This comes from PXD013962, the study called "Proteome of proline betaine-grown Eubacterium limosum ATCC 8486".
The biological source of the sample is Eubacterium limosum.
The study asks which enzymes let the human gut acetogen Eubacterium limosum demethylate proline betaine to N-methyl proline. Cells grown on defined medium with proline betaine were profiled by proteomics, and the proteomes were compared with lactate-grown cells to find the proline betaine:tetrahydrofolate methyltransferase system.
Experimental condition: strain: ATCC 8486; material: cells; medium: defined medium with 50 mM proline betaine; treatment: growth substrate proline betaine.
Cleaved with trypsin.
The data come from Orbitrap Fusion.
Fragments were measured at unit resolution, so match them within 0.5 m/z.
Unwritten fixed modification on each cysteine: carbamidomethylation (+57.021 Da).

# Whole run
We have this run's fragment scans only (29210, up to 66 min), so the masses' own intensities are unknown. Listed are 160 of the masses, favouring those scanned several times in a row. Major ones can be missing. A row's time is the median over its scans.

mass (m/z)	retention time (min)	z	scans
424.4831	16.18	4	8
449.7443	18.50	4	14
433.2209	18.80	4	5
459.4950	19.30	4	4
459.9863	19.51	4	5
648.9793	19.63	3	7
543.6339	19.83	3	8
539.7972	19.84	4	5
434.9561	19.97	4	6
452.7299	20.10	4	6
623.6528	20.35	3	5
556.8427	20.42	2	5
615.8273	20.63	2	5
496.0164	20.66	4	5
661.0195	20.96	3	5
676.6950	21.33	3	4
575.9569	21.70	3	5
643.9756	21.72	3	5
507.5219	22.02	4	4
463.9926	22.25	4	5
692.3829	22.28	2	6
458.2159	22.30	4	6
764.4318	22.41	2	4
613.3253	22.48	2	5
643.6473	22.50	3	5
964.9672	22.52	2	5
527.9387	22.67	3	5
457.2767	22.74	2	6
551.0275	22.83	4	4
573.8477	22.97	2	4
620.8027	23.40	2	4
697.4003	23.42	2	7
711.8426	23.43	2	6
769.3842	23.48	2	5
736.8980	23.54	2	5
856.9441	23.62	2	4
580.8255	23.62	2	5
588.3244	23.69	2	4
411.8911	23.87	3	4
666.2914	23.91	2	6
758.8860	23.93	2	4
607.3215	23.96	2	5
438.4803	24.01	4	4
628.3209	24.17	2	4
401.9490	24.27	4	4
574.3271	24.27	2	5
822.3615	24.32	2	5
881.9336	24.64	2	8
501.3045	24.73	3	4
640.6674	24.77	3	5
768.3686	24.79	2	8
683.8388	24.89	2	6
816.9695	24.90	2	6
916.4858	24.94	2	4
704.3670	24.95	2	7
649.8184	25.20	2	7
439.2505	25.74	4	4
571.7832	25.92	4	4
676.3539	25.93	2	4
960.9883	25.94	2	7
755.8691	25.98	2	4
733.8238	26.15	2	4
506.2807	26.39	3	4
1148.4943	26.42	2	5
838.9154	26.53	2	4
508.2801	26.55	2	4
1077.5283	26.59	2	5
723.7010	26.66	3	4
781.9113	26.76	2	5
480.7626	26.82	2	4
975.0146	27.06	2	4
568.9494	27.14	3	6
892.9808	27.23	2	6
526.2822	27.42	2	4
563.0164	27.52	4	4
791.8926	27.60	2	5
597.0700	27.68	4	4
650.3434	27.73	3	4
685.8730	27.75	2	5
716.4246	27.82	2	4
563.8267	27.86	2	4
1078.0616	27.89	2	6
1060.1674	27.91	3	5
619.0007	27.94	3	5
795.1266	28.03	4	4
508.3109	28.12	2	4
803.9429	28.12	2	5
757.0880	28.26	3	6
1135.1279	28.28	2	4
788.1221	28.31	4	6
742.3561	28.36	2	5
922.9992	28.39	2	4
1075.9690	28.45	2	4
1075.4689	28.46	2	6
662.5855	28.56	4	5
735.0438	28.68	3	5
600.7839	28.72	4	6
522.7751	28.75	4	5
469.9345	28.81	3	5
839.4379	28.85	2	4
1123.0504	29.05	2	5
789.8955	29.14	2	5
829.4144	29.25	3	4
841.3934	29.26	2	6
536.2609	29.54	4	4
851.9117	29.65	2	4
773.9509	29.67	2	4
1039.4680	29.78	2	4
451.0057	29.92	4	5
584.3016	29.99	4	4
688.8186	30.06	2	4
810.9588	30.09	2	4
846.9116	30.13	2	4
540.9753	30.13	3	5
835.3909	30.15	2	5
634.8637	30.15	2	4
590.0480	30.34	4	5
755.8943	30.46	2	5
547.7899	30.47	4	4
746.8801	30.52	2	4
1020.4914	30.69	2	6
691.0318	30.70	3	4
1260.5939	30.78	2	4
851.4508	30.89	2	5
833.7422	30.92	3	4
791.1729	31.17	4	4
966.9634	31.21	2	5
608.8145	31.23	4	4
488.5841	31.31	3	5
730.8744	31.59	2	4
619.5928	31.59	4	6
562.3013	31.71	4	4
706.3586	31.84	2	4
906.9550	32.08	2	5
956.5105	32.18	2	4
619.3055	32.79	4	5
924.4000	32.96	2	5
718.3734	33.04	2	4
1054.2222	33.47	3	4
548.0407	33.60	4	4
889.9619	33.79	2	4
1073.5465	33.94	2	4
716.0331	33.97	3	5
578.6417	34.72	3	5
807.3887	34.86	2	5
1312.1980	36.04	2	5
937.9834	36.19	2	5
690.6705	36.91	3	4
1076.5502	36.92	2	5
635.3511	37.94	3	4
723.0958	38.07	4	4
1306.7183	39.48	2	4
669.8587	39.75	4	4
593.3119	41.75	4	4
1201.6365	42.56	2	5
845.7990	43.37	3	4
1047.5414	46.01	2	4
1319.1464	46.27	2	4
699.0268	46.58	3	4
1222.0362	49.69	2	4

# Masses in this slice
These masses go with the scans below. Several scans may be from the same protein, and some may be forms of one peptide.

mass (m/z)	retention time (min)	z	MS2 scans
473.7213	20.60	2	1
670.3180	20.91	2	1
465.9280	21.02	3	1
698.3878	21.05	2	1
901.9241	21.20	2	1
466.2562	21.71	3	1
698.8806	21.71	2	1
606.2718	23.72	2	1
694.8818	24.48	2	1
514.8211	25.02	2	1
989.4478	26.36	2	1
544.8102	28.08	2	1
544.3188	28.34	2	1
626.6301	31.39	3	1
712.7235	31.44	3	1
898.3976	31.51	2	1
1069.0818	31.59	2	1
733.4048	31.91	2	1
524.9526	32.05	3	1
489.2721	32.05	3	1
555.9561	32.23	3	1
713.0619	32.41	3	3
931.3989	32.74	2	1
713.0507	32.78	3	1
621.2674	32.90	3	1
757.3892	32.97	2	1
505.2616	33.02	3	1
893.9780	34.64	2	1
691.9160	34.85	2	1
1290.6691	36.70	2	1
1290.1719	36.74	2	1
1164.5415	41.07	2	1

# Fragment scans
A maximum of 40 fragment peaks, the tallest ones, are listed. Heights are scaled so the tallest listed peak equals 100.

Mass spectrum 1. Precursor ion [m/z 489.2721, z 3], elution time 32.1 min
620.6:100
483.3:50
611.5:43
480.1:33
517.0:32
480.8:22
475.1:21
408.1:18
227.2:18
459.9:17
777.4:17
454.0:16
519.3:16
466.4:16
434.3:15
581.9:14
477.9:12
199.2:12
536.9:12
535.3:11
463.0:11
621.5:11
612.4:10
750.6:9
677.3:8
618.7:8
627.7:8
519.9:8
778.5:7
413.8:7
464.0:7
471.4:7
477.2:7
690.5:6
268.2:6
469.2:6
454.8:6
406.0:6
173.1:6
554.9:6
Proposed peptides:
1) VLNSLFSGITGTTR, probability 0.90
Source protein: Uncharacterized protein (B2M23_12825, A0A0U3FE28)
Ions assigned:
y4 434.3
y5 535.3
y5^2+ 268.2
y12^2+ 627.7
b9^2+ 466.4
b10^2+ 517.0
precursor-H2O^3+ 483.3

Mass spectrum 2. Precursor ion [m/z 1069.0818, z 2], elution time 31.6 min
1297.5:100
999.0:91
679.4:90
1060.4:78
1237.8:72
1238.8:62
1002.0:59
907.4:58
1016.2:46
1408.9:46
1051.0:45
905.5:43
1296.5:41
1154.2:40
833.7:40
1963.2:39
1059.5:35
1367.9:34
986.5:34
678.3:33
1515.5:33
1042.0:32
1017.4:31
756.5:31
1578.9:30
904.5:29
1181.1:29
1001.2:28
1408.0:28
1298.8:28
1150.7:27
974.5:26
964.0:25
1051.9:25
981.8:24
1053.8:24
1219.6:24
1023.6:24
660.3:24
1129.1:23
Proposed peptides:
1) LPIFSGNGLSHNELAAQIVR isolated at M+1, probability 0.85
Source protein: V-type ATP synthase beta chain (atpB, A0AAC9QXH6)
Ions assigned:
y10 1150.7
y11 1237.8
y13 1408.0
y15 1578.9
y16^2+ 833.7
y17^2+ 907.4
y18^2+ 964.0
b10 986.5
b19^2+ 981.8
b12-H2O or y11-H2O 1219.6
precursor-H2O^2+ 1059.5
y11 M+1 1238.8

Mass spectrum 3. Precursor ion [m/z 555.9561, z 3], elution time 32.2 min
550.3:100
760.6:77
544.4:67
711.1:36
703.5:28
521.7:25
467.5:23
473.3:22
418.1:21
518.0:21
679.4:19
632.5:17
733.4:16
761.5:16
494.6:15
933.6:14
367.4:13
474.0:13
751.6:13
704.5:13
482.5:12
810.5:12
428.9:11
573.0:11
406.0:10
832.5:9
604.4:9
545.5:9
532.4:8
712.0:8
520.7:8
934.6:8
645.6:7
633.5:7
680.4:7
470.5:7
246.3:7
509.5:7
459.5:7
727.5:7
Proposed peptides: unassigned

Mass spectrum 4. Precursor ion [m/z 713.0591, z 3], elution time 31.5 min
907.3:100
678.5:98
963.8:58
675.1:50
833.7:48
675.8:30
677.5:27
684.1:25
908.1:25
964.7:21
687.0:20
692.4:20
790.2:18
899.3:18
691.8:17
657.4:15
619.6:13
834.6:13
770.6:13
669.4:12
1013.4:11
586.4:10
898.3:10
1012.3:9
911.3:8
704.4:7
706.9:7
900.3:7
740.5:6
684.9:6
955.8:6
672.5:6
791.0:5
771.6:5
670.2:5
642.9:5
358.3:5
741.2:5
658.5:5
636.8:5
Proposed peptides:
1) LPIFSGNGLSHNELAAQIVR isolated at M+1, probability 0.98
Source protein: V-type ATP synthase beta chain (atpB, A0AAC9QXH6)
Ions assigned:
y5 586.4
y6 657.4
y7 770.6
y9 1013.4
y12^2+ 675.8
y13^2+ 704.4
y15^2+ 790.2
y16^2+ 833.7
y17^2+ 907.3
y18^2+ 963.8
y18^3+ 642.9
y19^2+ 1012.3
b13^2+ 684.1
b14^2+ 740.5
y11^2+ or b12^2+ 619.6
b9 or y8 899.3
precursor-H2O^3+ 706.9
y6 M+1 658.5
y7 M+1 771.6

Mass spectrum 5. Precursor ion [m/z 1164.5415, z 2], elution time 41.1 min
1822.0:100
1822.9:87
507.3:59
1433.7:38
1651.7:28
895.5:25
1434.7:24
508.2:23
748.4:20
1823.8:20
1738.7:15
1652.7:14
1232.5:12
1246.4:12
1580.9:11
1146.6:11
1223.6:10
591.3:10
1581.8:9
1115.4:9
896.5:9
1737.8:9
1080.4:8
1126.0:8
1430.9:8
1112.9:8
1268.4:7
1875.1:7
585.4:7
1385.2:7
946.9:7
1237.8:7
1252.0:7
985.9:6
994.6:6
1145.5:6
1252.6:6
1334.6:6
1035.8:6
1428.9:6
Proposed peptides:
1) IYNAEPEEMQEVFAGIPYEV, probability 0.90
Source protein: Uncharacterized protein (B2M23_12825, A0A0U3FE28)
Ions assigned:
y4 507.3
y7 748.4
y8 895.5
y9 994.6
y15 1737.8
b5 591.3
b11 1334.6
b12 1433.7
b13 1580.9
b14 1651.7
b16 1822.0
y4 M+1 508.2
y8 M+1 896.5
b12 M+1 1434.7
b13 M+1 1581.8
b14 M+1 1652.7
b16 M+1 1822.9

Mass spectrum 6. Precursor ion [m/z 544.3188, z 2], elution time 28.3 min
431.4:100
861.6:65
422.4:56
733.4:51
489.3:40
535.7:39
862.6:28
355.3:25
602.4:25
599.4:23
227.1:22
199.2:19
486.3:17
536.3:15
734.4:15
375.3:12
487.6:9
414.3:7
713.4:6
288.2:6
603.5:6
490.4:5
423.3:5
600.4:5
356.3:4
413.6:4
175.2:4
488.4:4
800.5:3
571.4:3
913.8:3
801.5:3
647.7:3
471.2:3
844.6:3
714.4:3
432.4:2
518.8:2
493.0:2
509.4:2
Proposed peptides:
1) LIQMINSLR, probability 0.99
Source protein: GntR family transcriptional regulator (PTZ04_16960, A0ABT5UVG1)
Ions assigned:
y1 175.2
y2 288.2
y3 375.3
y4 489.3
y5 602.4
y6 733.4
y7 861.6
y7^2+ 431.4
y8^2+ 487.6
b2 227.1
b3 355.3
b4 486.3
b5 599.4
b6 713.4
b7 800.5
y4-H2O 471.2
y7-H2O^2+ 422.4
a2 199.2
a5 571.4
precursor-H2O^2+ 535.7
b3 M+1 356.3
y4 M+1 490.4
b5 M+1 600.4
y5 M+1 603.5
b6 M+1 714.4
y6 M+1 734.4
y7 M+1 862.6

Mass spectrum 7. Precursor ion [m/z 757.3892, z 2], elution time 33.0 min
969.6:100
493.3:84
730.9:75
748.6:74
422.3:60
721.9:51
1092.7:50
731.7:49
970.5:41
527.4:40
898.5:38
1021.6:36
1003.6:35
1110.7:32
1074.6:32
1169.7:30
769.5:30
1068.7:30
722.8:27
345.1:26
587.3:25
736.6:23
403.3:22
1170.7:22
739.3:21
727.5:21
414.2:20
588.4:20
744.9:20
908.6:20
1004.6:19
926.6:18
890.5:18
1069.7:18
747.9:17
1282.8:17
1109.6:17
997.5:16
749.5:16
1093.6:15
Proposed peptides:
1) CALTVAEYLAFQK, probability 0.99
Source protein: V-type ATP synthase beta chain (atpB, A0AAC9QXH6)
Ions assigned:
y3 422.3
y4 493.3
y6 769.5
y7 898.5
y8 969.6
y9 1068.7
y10 1169.7
y11 1282.8
b3 345.1
b8 908.6
b9 1021.6
b10 1092.7
b5-H2O 527.4
b7-H2O 727.5
b8-H2O 890.5
b10-H2O 1074.6
precursor-H2O^2+ 748.6
y8 M+1 970.5
y9 M+1 1069.7
b10 M+1 1093.6
y10 M+1 1170.7

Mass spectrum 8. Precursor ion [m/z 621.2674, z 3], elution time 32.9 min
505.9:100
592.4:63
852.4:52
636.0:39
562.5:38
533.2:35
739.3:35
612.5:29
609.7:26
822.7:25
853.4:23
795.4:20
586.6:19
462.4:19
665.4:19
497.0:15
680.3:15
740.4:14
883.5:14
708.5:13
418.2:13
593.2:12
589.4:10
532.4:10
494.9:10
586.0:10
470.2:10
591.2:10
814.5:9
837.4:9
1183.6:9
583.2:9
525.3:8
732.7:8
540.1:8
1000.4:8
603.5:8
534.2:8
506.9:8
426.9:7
Proposed peptides:
1) AFEDEFLSQDFDENR, probability 0.99
Source protein: V-type ATP synthase beta chain (atpB, A0AAC9QXH6)
Ions assigned:
y3 418.2
y4 533.2
y5 680.3
y6 795.4
y7^2+ 462.4
y8^2+ 505.9
y9^2+ 562.5
y10^2+ 636.0
y13^2+ 822.7
b6 739.3
b7 852.4
b7^2+ 426.9
b8^2+ 470.2
b11^2+ 665.4
b9-H2O^2+ 525.3
b6 M+1 740.4
b7 M+1 853.4

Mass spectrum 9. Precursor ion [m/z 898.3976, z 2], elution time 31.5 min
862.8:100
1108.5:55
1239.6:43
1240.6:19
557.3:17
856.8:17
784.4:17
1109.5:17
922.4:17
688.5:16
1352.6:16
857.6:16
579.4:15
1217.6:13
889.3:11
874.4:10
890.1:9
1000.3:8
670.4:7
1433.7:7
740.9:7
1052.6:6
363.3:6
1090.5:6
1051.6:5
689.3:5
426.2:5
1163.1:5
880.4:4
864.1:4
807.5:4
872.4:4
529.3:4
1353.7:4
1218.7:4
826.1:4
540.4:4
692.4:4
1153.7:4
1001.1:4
Proposed peptides:
1) DLSQIMGEDDLSETDK, probability 0.99
Source protein: V-type ATP synthase beta chain (atpB, A0AAC9QXH6)
Ions assigned:
y3 363.3
y5 579.4
y6 692.4
y7 807.5
y8 922.4
y9 1051.6
y10 1108.5
y11 1239.6
y12 1352.6
y13^2+ 740.9
y14^2+ 784.4
b5 557.3
b6 688.5
b8 874.4
b11 1217.6
b13 1433.7
y10-H2O 1090.5
b4-H2O 426.2
b5-NH3 540.4
b6-H2O 670.4
a5 529.3
precursor-H2O^2+ 889.3
b6 M+1 689.3
y10 M+1 1109.5
b11 M+1 1218.7
y11 M+1 1240.6
y12 M+1 1353.7

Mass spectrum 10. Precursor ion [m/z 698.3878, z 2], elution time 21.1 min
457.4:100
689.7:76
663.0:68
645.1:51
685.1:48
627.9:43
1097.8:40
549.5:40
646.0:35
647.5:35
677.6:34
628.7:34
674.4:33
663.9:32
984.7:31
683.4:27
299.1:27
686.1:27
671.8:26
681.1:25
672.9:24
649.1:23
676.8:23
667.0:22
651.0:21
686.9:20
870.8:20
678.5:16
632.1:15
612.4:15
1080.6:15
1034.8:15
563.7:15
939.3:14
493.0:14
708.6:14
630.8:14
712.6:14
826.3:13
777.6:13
Proposed peptides:
1) NAIINGDLKPGQR, probability 0.90
Source protein: GntR family transcriptional regulator (PTZ04_16960, A0ABT5UVG1)
Ions assigned:
y4 457.4
y8 870.8
y9 984.7
y9^2+ 493.0
y10 1097.8
y10^2+ 549.5
b3 299.1
precursor-H2O^2+ 689.7

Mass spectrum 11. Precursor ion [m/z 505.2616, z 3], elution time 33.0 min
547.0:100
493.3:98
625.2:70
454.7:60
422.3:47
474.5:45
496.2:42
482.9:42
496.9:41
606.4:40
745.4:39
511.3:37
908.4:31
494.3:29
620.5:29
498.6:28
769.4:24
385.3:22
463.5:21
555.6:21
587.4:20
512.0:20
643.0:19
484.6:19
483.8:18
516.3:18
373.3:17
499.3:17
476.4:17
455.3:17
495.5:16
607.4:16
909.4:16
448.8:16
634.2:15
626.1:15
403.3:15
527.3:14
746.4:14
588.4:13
Same neutral mass as scan 7, in a different charge state and at about the same time. Shared peaks include that scan's b8, y3, y4 and y6.
Proposed peptides:
1) CALTVAEYLAFQK, probability 0.90
Source protein: V-type ATP synthase beta chain (atpB, A0AAC9QXH6)
Ions assigned:
y3 422.3
y4 493.3
y5 606.4
y6 769.4
y6^2+ 385.3
b7 745.4
b7^2+ 373.3
b8 908.4
b8^2+ 454.7
b9^2+ 511.3
b10^2+ 547.0
b11^2+ 620.5
b5-H2O 527.3
y4 M+1 494.3
y5 M+1 607.4
b7 M+1 746.4
b8 M+1 909.4

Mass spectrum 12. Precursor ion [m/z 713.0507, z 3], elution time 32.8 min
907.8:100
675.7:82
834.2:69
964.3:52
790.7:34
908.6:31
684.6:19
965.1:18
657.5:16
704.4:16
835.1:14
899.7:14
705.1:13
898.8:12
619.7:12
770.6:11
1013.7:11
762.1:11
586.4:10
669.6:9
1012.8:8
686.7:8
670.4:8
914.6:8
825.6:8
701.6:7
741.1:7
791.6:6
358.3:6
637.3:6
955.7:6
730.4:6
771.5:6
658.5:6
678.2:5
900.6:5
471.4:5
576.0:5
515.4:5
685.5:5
Proposed peptides:
1) LPIFSGN(+0.98)GLSHNELAAQIVR, probability 0.95
Source protein: V-type ATP synthase beta chain (atpB, A0AAC9QXH6)
Ions assigned:
y4 515.4
y5 586.4
y6 657.5
y7 770.6
y8 899.7
y9 1013.7
y10^2+ 576.0
y13^2+ 704.4
y14^2+ 762.1
y15^2+ 790.7
y16^2+ 834.2
y17^2+ 907.8
y18^2+ 964.3
y19^2+ 1012.8
b4 471.4
b7 730.4
b9 900.6
b13^2+ 684.6
b14^2+ 741.1
y11^2+ or b12^2+ 619.7
y6 M+1 658.5
y7 M+1 771.5

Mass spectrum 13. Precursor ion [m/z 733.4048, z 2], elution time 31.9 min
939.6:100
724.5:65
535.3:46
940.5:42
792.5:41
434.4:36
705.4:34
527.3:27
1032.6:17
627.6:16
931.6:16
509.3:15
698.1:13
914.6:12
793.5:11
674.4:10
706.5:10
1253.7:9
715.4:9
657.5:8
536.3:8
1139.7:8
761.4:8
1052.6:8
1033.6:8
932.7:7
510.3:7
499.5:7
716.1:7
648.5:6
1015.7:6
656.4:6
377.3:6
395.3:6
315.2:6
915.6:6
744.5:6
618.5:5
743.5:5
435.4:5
Same neutral mass as scan 1, in a different charge state and at about the same time. Recurring here: that scan's y4, y5 and y12^2+.
Proposed peptides:
1) VLNSLFSGITGTTR, probability 0.99
Source protein: Uncharacterized protein (B2M23_12825, A0A0U3FE28)
Ions assigned:
y3 377.3
y4 434.4
y5 535.3
y6 648.5
y7 705.4
y8 792.5
y9 939.6
y10 1052.6
y11 1139.7
y12 1253.7
y12^2+ 627.6
b5 527.3
b6 674.4
b7 761.4
b9 931.6
b10 1032.6
y12-H2O^2+ 618.5
b5-H2O 509.3
b6-H2O 656.4
b6-NH3 657.5
b7-H2O 743.5
b7-NH3 744.5
b9-NH3 914.6
b10-NH3 1015.7
a5 499.5
precursor-H2O^2+ 724.5
y4 M+1 435.4
y5 M+1 536.3
y7 M+1 706.5
y8 M+1 793.5
b9-NH3 M+1 915.6
b9 M+1 932.7
y9 M+1 940.5
b10 M+1 1033.6

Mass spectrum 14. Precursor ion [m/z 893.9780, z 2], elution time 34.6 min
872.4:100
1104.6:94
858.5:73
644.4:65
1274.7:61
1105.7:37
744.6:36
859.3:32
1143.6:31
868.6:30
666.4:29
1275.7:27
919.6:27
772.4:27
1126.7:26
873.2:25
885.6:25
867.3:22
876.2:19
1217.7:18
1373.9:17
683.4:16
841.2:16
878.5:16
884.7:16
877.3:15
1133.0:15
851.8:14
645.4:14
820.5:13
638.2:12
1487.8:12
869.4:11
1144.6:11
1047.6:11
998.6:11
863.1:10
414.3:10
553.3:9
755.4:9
Proposed peptides:
1) WLNVGIGQFQPSELAK, probability 0.99
Source protein: Probable peptidoglycan glycosyltransferase FtsW (B2M23_19265, A0AAC9QXS9)
Ions assigned:
y6 644.4
y7 772.4
y8 919.6
y9 1047.6
y10 1104.6
y11 1217.7
y12 1274.7
y12^2+ 638.2
y13 1373.9
y14 1487.8
y14^2+ 744.6
b3 414.3
b6 683.4
b8 868.6
b10 1143.6
y7-NH3 755.4
b5-NH3 553.3
b6-NH3 666.4
b9-NH3 998.6
b10-NH3 1126.7
y6 M+1 645.4
b8 M+1 869.4
y10 M+1 1105.7
b10 M+1 1144.6
y12 M+1 1275.7

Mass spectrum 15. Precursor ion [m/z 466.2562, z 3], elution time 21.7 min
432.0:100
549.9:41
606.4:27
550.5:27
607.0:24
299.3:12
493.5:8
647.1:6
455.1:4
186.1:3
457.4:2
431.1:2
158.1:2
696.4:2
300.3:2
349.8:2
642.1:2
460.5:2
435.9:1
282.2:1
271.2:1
Relative to scan 10, the neutral mass is about 0.99 Da heavier. Recurring here: scan 10's b3, y4, y9^2+ and y10^2+.
Proposed peptides:
1) NAIIN(+0.98)GDLKPGQR, probability 0.95
Source protein: GntR family transcriptional regulator (PTZ04_16960, A0ABT5UVG1)
Ions assigned:
y4 457.4
y9^2+ 493.5
y10^2+ 549.9
y11^2+ 606.4
b2 186.1
b3 299.3

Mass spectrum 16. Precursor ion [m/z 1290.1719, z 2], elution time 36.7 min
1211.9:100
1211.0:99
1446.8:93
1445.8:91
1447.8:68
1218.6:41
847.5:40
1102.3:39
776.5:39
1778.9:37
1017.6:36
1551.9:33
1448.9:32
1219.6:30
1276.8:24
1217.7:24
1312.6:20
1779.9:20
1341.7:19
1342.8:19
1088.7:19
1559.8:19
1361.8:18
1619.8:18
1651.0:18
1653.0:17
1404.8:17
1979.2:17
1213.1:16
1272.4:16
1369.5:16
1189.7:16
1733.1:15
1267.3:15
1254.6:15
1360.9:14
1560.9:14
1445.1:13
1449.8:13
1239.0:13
Proposed peptides:
1) IDGTTITVQVFQSTAGLAAENSVTR, probability 0.99
Source protein: V-type ATP synthase beta chain (atpB, A0AAC9QXH6)
Ions assigned:
y7 776.5
y8 847.5
y10 1017.6
y11 1088.7
y12 1189.7
y13 1276.8
y14 1404.8
y15 1551.9
y16 1651.0
y17 1778.9
y19 1979.2
b16 1619.8
b17 1733.1
y17 M+1 1779.9

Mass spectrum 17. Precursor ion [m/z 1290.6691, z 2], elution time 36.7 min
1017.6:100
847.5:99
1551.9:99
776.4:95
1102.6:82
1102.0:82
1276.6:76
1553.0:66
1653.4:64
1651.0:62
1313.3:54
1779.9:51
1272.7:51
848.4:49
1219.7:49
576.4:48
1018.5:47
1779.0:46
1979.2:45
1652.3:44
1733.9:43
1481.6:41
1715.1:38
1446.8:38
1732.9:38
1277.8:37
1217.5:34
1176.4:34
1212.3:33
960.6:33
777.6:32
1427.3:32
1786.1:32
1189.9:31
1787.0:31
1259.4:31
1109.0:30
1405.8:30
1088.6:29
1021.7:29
Proposed peptides:
1) IDGTTITVQVFQSTAGLAAENSVTR isolated at M+1, probability 0.99
Source protein: V-type ATP synthase beta chain (atpB, A0AAC9QXH6)
Ions assigned:
y5 576.4
y7 776.4
y8 847.5
y9 960.6
y10 1017.6
y11 1088.6
y12 1189.9
y13 1276.6
y15 1551.9
y16 1651.0
y17 1779.0
y19 1979.2
y23^2+ 1176.4
b17 1732.9
y7 M+1 777.6
y8 M+1 848.4
y10 M+1 1018.5
y13 M+1 1277.8
y15 M+1 1553.0
b17 M+1 1733.9
y17 M+1 1779.9

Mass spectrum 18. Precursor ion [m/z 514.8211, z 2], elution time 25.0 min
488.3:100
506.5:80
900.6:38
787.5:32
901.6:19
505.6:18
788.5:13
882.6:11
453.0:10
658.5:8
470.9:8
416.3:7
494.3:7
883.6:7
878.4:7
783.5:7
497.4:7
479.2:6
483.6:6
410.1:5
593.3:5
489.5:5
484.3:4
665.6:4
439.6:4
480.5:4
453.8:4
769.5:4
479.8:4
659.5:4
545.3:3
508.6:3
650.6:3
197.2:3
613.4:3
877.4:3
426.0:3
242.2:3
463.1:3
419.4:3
Proposed peptides:
1) KLELEGLVK, probability 0.99
Source protein: GntR family transcriptional regulator (PTZ04_16960, A0ABT5UVG1)
Ions assigned:
y4 416.3
y5 545.3
y6 658.5
y7 787.5
y8 900.6
b2 242.2
b4 484.3
b5 613.4
b7 783.5
b8 882.6
y7-H2O 769.5
precursor-H2O^2+ 505.6
y6 M+1 659.5
y7 M+1 788.5
y8 M+1 901.6

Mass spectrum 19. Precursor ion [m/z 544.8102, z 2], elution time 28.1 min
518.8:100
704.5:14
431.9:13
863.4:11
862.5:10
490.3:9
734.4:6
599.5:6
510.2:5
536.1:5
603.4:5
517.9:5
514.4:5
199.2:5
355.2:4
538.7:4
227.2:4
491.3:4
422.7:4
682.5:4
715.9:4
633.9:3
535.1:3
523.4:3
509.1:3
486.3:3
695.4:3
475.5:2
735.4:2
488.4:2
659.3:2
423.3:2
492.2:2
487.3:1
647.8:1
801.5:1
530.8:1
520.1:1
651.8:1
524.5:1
Against scan 6, the neutral mass is about 0.98 Da heavier. Shared peaks include scan 6's b2, b3, b4 and b5.
Proposed peptides:
1) LIQMIN(+0.98)SLR, probability 0.90
Source protein: GntR family transcriptional regulator (PTZ04_16960, A0ABT5UVG1)
Ions assigned:
y4 490.3
y5 603.4
y6 734.4
y7 862.5
y7^2+ 431.9
b2 227.2
b3 355.2
b4 486.3
b5 599.5
a2 199.2
y4 M+1 491.3
y6 M+1 735.4

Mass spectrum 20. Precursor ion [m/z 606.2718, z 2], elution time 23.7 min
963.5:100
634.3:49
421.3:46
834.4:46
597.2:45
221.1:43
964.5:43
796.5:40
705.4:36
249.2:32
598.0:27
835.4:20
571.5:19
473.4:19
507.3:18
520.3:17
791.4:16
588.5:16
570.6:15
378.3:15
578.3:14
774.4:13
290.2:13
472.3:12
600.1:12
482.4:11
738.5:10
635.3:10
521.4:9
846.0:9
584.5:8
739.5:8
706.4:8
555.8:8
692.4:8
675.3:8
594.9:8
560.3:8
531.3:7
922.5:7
Proposed peptides:
1) TFEEANVMDR, probability 0.99
Source protein: V-type ATP synthase beta chain (atpB, A0AAC9QXH6)
Ions assigned:
y2 290.2
y3 421.3
y4 520.3
y5 634.3
y6 705.4
y7 834.4
y8 963.5
y8^2+ 482.4
y9^2+ 555.8
b2 249.2
b3 378.3
b4 507.3
b5 578.3
b6 692.4
b7 791.4
b8 922.5
y8-H2O^2+ 473.4
b5-H2O 560.3
b6-NH3 675.3
b7-NH3 774.4
a2 221.1
precursor-H2O^2+ 597.2
y5 M+1 635.3
y6 M+1 706.4
y7 M+1 835.4
y8 M+1 964.5

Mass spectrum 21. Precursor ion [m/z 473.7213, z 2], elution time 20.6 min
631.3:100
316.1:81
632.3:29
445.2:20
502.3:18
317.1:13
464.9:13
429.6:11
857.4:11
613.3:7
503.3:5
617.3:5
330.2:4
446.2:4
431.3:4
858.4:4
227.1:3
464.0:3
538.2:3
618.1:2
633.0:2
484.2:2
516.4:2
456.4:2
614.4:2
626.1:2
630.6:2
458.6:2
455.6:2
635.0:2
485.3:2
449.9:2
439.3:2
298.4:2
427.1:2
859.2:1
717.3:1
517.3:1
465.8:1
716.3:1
Proposed peptides:
1) TEVTAEPEA, probability 0.99
Source protein: Na+/H+ antiporter NhaC family protein (B2M23_17470, A0AAC9W4R4)
Ions assigned:
y3 316.1
y4 445.2
y5 516.4
y6 617.3
b3 330.2
b4 431.3
b5 502.3
b6 631.3
b8 857.4
b5-H2O 484.2
b6-H2O 613.3
precursor-H2O^2+ 464.9
y4 M+1 446.2
b5 M+1 503.3
b6-H2O M+1 614.4
b6 M+1 632.3
b8 M+1 858.4

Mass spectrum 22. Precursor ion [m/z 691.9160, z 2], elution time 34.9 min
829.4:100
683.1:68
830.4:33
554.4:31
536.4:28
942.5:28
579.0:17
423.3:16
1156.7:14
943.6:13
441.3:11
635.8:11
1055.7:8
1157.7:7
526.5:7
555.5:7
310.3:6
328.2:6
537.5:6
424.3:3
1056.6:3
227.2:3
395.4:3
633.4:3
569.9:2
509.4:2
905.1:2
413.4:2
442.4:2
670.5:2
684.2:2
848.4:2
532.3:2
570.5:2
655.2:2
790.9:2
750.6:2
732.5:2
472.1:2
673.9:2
Proposed peptides:
1) LLTILPVTELDR, probability 0.99
Source protein: V-type ATP synthase beta chain (atpB, A0AAC9QXH6)
Ions assigned:
y4 532.3
y7 829.4
y8 942.5
y9 1055.7
y10 1156.7
y10^2+ 579.0
y11^2+ 635.8
b2 227.2
b3 328.2
b4 441.3
b5 554.4
b7 750.6
y10-H2O^2+ 569.9
b3-H2O 310.3
b4-H2O 423.3
b5-H2O 536.4
b7-H2O 732.5
a4 413.4
a5 526.5
precursor-H2O^2+ 683.1
b4 M+1 442.4
b5-H2O M+1 537.5
b5 M+1 555.5
y7 M+1 830.4
y8 M+1 943.6
y9 M+1 1056.6
y10 M+1 1157.7

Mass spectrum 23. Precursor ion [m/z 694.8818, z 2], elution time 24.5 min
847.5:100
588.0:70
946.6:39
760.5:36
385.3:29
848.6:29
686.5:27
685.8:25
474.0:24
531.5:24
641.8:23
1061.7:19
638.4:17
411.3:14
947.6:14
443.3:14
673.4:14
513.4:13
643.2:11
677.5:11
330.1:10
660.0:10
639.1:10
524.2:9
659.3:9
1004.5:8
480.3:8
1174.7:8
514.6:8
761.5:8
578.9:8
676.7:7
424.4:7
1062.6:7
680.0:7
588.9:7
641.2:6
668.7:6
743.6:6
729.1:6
Proposed peptides:
1) LTLDVSSCKPLR, probability 0.99
Source protein: GntR family transcriptional regulator (PTZ04_16960, A0ABT5UVG1)
Ions assigned:
y3 385.3
y4 513.4
y5 673.4
y6 760.5
y7 847.5
y7^2+ 424.4
y8 946.6
y8^2+ 474.0
y9 1061.7
y9^2+ 531.5
y10 1174.7
y10^2+ 588.0
y11^2+ 638.4
b4 443.3
b9 1004.5
y6-NH3 743.6
y10-H2O^2+ 578.9
b5-H2O 524.2
precursor-H2O^2+ 685.8
y6 M+1 761.5
y7 M+1 848.6
y8 M+1 947.6
y9 M+1 1062.6

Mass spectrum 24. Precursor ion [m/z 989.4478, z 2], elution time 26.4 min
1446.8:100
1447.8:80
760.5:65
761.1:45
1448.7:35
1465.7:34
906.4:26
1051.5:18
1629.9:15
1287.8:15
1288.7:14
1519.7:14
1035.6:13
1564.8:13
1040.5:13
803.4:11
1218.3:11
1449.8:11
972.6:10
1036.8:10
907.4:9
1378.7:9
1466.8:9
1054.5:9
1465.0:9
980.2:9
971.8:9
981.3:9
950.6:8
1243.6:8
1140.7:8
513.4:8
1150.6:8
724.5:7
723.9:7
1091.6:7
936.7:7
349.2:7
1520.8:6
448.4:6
Proposed peptides:
1) GDLGAVSDDLESNQEVSDK, probability 0.90
Source protein: Na+/H+ antiporter NhaC family protein (B2M23_17470, A0AAC9W4R4)
Ions assigned:
y3 349.2
y4 448.4
y8 906.4
y9 1035.6
y12 1378.7
y13 1465.7
y14 1564.8
b6 513.4
b16 1629.9
y13-H2O^2+ 724.5
b11-H2O 1054.5
y8 M+1 907.4
y13 M+1 1466.8

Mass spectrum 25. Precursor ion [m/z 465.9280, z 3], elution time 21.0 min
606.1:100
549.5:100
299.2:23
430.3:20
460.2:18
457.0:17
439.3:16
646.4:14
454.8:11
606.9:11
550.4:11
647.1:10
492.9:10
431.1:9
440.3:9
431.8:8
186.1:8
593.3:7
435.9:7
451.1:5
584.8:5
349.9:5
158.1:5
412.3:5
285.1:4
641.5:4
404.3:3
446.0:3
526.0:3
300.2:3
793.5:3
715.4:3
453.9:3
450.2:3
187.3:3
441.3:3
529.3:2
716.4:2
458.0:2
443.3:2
The same neutral mass as scan 10, in a different charge state and at about the same time. The peaks in common include scan 10's b3, y9^2+ and y10^2+.
Proposed peptides:
1) NAIINGDLKPGQR, probability 0.99
Source protein: GntR family transcriptional regulator (PTZ04_16960, A0ABT5UVG1)
Ions assigned:
y8^2+ 435.9
y9^2+ 492.9
y10^2+ 549.5
y11^2+ 606.1
y12^2+ 641.5
b2 186.1
b3 299.2
b4 412.3
y4-H2O 439.3
precursor-H2O^3+ 460.2

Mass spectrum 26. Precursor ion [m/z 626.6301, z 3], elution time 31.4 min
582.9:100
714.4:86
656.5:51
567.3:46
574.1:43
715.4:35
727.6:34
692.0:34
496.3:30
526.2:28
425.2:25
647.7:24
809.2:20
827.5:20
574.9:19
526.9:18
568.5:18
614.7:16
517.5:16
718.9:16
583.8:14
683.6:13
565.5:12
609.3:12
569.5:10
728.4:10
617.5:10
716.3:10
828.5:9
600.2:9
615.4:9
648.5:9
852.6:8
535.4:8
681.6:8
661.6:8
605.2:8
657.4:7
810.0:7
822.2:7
Proposed peptides:
1) EDHQDLANQLFAAYSR, probability 0.90
Source protein: V-type ATP synthase beta chain (atpB, A0AAC9QXH6)
Ions assigned:
y3 425.2
y4 496.3
y5 567.3
y6 714.4
y7 827.5
y9^2+ 535.4
b10^2+ 582.9
b11^2+ 656.5
b12^2+ 692.0
b13^2+ 727.6
b15^2+ 852.6
b9^2+ or y9-H2O^2+ 526.2
y5 M+1 568.5
y6 M+1 715.4
y7 M+1 828.5

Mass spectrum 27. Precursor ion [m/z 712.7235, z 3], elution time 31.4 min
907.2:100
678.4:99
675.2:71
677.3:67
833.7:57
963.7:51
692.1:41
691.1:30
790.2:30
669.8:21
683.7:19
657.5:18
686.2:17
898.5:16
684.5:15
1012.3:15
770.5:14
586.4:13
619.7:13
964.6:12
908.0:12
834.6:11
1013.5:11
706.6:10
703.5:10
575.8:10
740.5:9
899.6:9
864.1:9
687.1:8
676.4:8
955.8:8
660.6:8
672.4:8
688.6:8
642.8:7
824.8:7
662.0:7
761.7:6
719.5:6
Compared with scan 12, this peptide measures about 0.98 Da lighter. Recurring here: that scan's y5, y6, y7, y10^2+, y14^2+ and y16^2+.
Proposed peptides:
1) LPIFSGNGLSHNELAAQIVR, probability 0.99
Source protein: V-type ATP synthase beta chain (atpB, A0AAC9QXH6)
Ions assigned:
y5 586.4
y6 657.5
y7 770.5
y10^2+ 575.8
y14^2+ 761.7
y15^2+ 790.2
y16^2+ 833.7
y17^2+ 907.2
y18^2+ 963.7
y18^3+ 642.8
y19^2+ 1012.3
b14^2+ 740.5
y11^2+ or b12^2+ 619.7

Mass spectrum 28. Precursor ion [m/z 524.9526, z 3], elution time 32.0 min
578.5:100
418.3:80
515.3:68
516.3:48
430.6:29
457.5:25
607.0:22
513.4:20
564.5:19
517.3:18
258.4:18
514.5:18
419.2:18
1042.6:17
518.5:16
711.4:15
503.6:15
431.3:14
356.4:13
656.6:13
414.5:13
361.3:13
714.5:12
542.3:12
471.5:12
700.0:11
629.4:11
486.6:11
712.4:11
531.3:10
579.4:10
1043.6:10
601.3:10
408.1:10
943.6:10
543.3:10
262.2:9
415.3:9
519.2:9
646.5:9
Proposed peptides:
1) LMEVQLAEQLGVSR, probability 0.90
Source protein: GntR family transcriptional regulator (PTZ04_16960, A0ABT5UVG1)
Ions assigned:
y2 262.2
y3 361.3
y4 418.3
y5 531.3
y8^2+ 430.6
b5 601.3
b6 714.5
b9 1042.6
b10^2+ 578.5
b11^2+ 607.0
b13^2+ 700.0
y4 M+1 419.2
b9 M+1 1043.6

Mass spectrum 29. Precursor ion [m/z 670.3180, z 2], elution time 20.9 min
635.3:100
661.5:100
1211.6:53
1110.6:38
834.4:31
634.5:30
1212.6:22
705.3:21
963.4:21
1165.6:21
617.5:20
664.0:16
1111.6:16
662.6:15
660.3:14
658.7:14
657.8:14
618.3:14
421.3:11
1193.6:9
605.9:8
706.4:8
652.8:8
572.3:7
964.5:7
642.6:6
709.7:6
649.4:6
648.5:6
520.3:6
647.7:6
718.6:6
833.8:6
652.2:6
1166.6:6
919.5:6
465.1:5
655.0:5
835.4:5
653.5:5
Compared with scan 20, the neutral mass is about 128.09 Da heavier. The peaks in common include that scan's y3, y4, y5, y6, y7 and y8. Moved by the same mass: that scan's b4 to 635.3 (b5 here), b7 to 919.5 (b8 here).
Proposed peptides:
1) KTFEEANVMDR, probability 0.99
Source protein: V-type ATP synthase beta chain (atpB, A0AAC9QXH6)
Ions assigned:
y3 421.3
y4 520.3
y5 634.5
y6 705.3
y7 834.4
y8 963.4
y9 1110.6
y10 1211.6
b5 635.3
b8 919.5
b10 1165.6
y10-H2O 1193.6
precursor-H2O^2+ 661.5
y7 M+1 835.4
y8 M+1 964.5
y9 M+1 1111.6
b10 M+1 1166.6
y10 M+1 1212.6

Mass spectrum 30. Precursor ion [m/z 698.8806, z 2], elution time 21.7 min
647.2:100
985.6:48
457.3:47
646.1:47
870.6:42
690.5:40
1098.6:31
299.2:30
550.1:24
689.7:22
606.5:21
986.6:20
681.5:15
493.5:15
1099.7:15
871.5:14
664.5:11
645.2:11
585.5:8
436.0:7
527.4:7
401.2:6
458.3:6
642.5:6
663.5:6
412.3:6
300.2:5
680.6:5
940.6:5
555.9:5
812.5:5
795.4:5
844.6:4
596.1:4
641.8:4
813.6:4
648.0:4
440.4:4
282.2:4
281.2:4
The same neutral mass as scan 15, in a different charge state and at about the same time. The peaks in common include scan 15's b3, y4, y9^2+, y10^2+ and y11^2+.
Proposed peptides:
1) NAIIN(+0.98)GDLKPGQR, probability 0.99
Source protein: GntR family transcriptional regulator (PTZ04_16960, A0ABT5UVG1)
Ions assigned:
y4 457.3
y5 585.5
y8 870.6
y8^2+ 436.0
y9 985.6
y9^2+ 493.5
y10 1098.6
y10^2+ 550.1
y11^2+ 606.5
b3 299.2
b4 412.3
b5 527.4
b8 812.5
b9 940.6
y4-NH3 440.4
y6-NH3 681.5
b3-H2O 281.2
b3-NH3 282.2
precursor-H2O^2+ 689.7
y4 M+1 458.3
y8 M+1 871.5
y9 M+1 986.6
y10 M+1 1099.7

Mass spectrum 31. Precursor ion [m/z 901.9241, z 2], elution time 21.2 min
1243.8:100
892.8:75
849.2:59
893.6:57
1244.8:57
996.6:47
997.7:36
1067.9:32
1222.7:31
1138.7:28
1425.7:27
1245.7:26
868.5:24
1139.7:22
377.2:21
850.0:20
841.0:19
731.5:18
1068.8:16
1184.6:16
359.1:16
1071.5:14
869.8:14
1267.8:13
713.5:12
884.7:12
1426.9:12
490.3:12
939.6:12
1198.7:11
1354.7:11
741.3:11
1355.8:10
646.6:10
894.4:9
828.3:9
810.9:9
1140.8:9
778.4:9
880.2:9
Proposed peptides:
1) CSEASEAAGAHIQITEK isolated at M+1, probability 0.99
Source protein: GntR family transcriptional regulator (PTZ04_16960, A0ABT5UVG1)
Ions assigned:
y4 490.3
y6 731.5
y7 868.5
y8 939.6
y9 996.6
y10 1067.9
y11 1138.7
y12 1267.8
y13 1354.7
b11 1071.5
b12 1184.6
b3 or y3 377.2
b14 or y14 1425.7
precursor-H2O^2+ 892.8
y9 M+1 997.7
y10 M+1 1068.8
y11 M+1 1139.7
y13 M+1 1355.8

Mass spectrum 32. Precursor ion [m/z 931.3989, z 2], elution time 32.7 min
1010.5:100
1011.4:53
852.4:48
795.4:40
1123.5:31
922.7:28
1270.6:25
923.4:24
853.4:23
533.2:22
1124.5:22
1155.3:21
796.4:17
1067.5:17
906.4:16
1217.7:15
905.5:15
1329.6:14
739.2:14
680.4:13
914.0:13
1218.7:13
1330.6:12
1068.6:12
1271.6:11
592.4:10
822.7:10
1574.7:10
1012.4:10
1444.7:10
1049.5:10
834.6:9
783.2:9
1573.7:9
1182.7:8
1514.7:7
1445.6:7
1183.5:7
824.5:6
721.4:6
The same neutral mass as scan 8, in a different charge state and at about the same time. Recurring here: scan 8's b6, b7, y4, y5, y6 and y13^2+.
Proposed peptides:
1) AFEDEFLSQDFDENR, probability 0.99
Source protein: V-type ATP synthase beta chain (atpB, A0AAC9QXH6)
Ions assigned:
y4 533.2
y5 680.4
y6 795.4
y7 923.4
y8 1010.5
y9 1123.5
y10 1270.6
y12 1514.7
y13^2+ 822.7
b5 592.4
b6 739.2
b7 852.4
b9 1067.5
b10 1182.7
b11 1329.6
b12 1444.7
b13 1573.7
y7-NH3 906.4
b6-H2O 721.4
b9-H2O 1049.5
a7 824.5
precursor-H2O^2+ 922.7
y6 M+1 796.4
b7 M+1 853.4
y8 M+1 1011.4
b9 M+1 1068.6
y9 M+1 1124.5
b10 M+1 1183.5
y10 M+1 1271.6
b11 M+1 1330.6
b12 M+1 1445.6
b13 M+1 1574.7

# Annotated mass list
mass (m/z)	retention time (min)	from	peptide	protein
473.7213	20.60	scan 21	TEVTAEPEA	Na+/H+ antiporter NhaC family protein (A0AAC9W4R4)
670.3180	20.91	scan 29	KTFEEANVMDR	atpB
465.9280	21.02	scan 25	NAIINGDLKPGQR	GntR family transcriptional regulator (A0ABT5UVG1)
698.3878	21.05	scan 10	NAIINGDLKPGQR	GntR family transcriptional regulator (A0ABT5UVG1)
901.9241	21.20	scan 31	CSEASEAAGAHIQITEK isolated at M+1	GntR family transcriptional regulator (A0ABT5UVG1)
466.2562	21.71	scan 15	NAIIN(+0.98)GDLKPGQR	GntR family transcriptional regulator (A0ABT5UVG1)
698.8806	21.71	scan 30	NAIIN(+0.98)GDLKPGQR	GntR family transcriptional regulator (A0ABT5UVG1)
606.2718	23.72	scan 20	TFEEANVMDR	atpB
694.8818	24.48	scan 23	LTLDVSSCKPLR	GntR family transcriptional regulator (A0ABT5UVG1)
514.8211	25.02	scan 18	KLELEGLVK	GntR family transcriptional regulator (A0ABT5UVG1)
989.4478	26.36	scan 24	GDLGAVSDDLESNQEVSDK	Na+/H+ antiporter NhaC family protein (A0AAC9W4R4)
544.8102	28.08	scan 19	LIQMIN(+0.98)SLR	GntR family transcriptional regulator (A0ABT5UVG1)
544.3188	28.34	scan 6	LIQMINSLR	GntR family transcriptional regulator (A0ABT5UVG1)
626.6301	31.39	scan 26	EDHQDLANQLFAAYSR	atpB
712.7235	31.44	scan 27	LPIFSGNGLSHNELAAQIVR	atpB
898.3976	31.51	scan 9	DLSQIMGEDDLSETDK	atpB
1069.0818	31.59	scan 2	LPIFSGNGLSHNELAAQIVR isolated at M+1	atpB
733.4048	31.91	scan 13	VLNSLFSGITGTTR	Uncharacterized protein (A0A0U3FE28)
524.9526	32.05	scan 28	LMEVQLAEQLGVSR	GntR family transcriptional regulator (A0ABT5UVG1)
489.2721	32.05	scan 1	VLNSLFSGITGTTR	Uncharacterized protein (A0A0U3FE28)
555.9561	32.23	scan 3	no label	-
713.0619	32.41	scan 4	LPIFSGNGLSHNELAAQIVR isolated at M+1	atpB
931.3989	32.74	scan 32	AFEDEFLSQDFDENR	atpB
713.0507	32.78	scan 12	LPIFSGN(+0.98)GLSHNELAAQIVR	atpB
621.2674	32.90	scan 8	AFEDEFLSQDFDENR	atpB
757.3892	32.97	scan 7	CALTVAEYLAFQK	atpB
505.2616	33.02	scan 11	CALTVAEYLAFQK	atpB
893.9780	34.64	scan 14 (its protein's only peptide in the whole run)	WLNVGIGQFQPSELAK	Probable peptidoglycan glycosyltransferase FtsW (A0AAC9QXS9) (rests on one peptide)
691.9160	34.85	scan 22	LLTILPVTELDR	atpB
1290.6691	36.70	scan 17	IDGTTITVQVFQSTAGLAAENSVTR isolated at M+1	atpB
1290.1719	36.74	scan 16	IDGTTITVQVFQSTAGLAAENSVTR	atpB
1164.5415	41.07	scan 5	IYNAEPEEMQEVFAGIPYEV	Uncharacterized protein (A0A0U3FE28)

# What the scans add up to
- Scans 1, 5 and 13: 2 peptides of Uncharacterized protein (B2M23_12825, A0A0U3FE28). These scans cover residues 10-23 and 57-76 of its 76 residues.
- Scans 2, 4, 7, 8, 9, 11, 12, 16, 17, 20, 22, 26, 27, 29 and 32: 9 peptides of V-type ATP synthase beta chain (atpB, A0AAC9QXH6). These scans cover residues 48-72, 148-167, 198-208, 229-241, 365-380, 386-401, 409-423 and 435-446 of its 461 residues.
- Scans 6, 10, 15, 18, 19, 23, 25, 28, 30 and 31: 6 peptides of GntR family transcriptional regulator (PTZ04_16960, A0ABT5UVG1). These scans cover residues 10-21, 30-56, 65-73, 159-167 and 203-219 of its 226 residues.
- Scans 21 and 24: 2 peptides of Na+/H+ antiporter NhaC family protein (B2M23_17470, A0AAC9W4R4). These scans cover residues 232-250 and 513-521 of its 521 residues.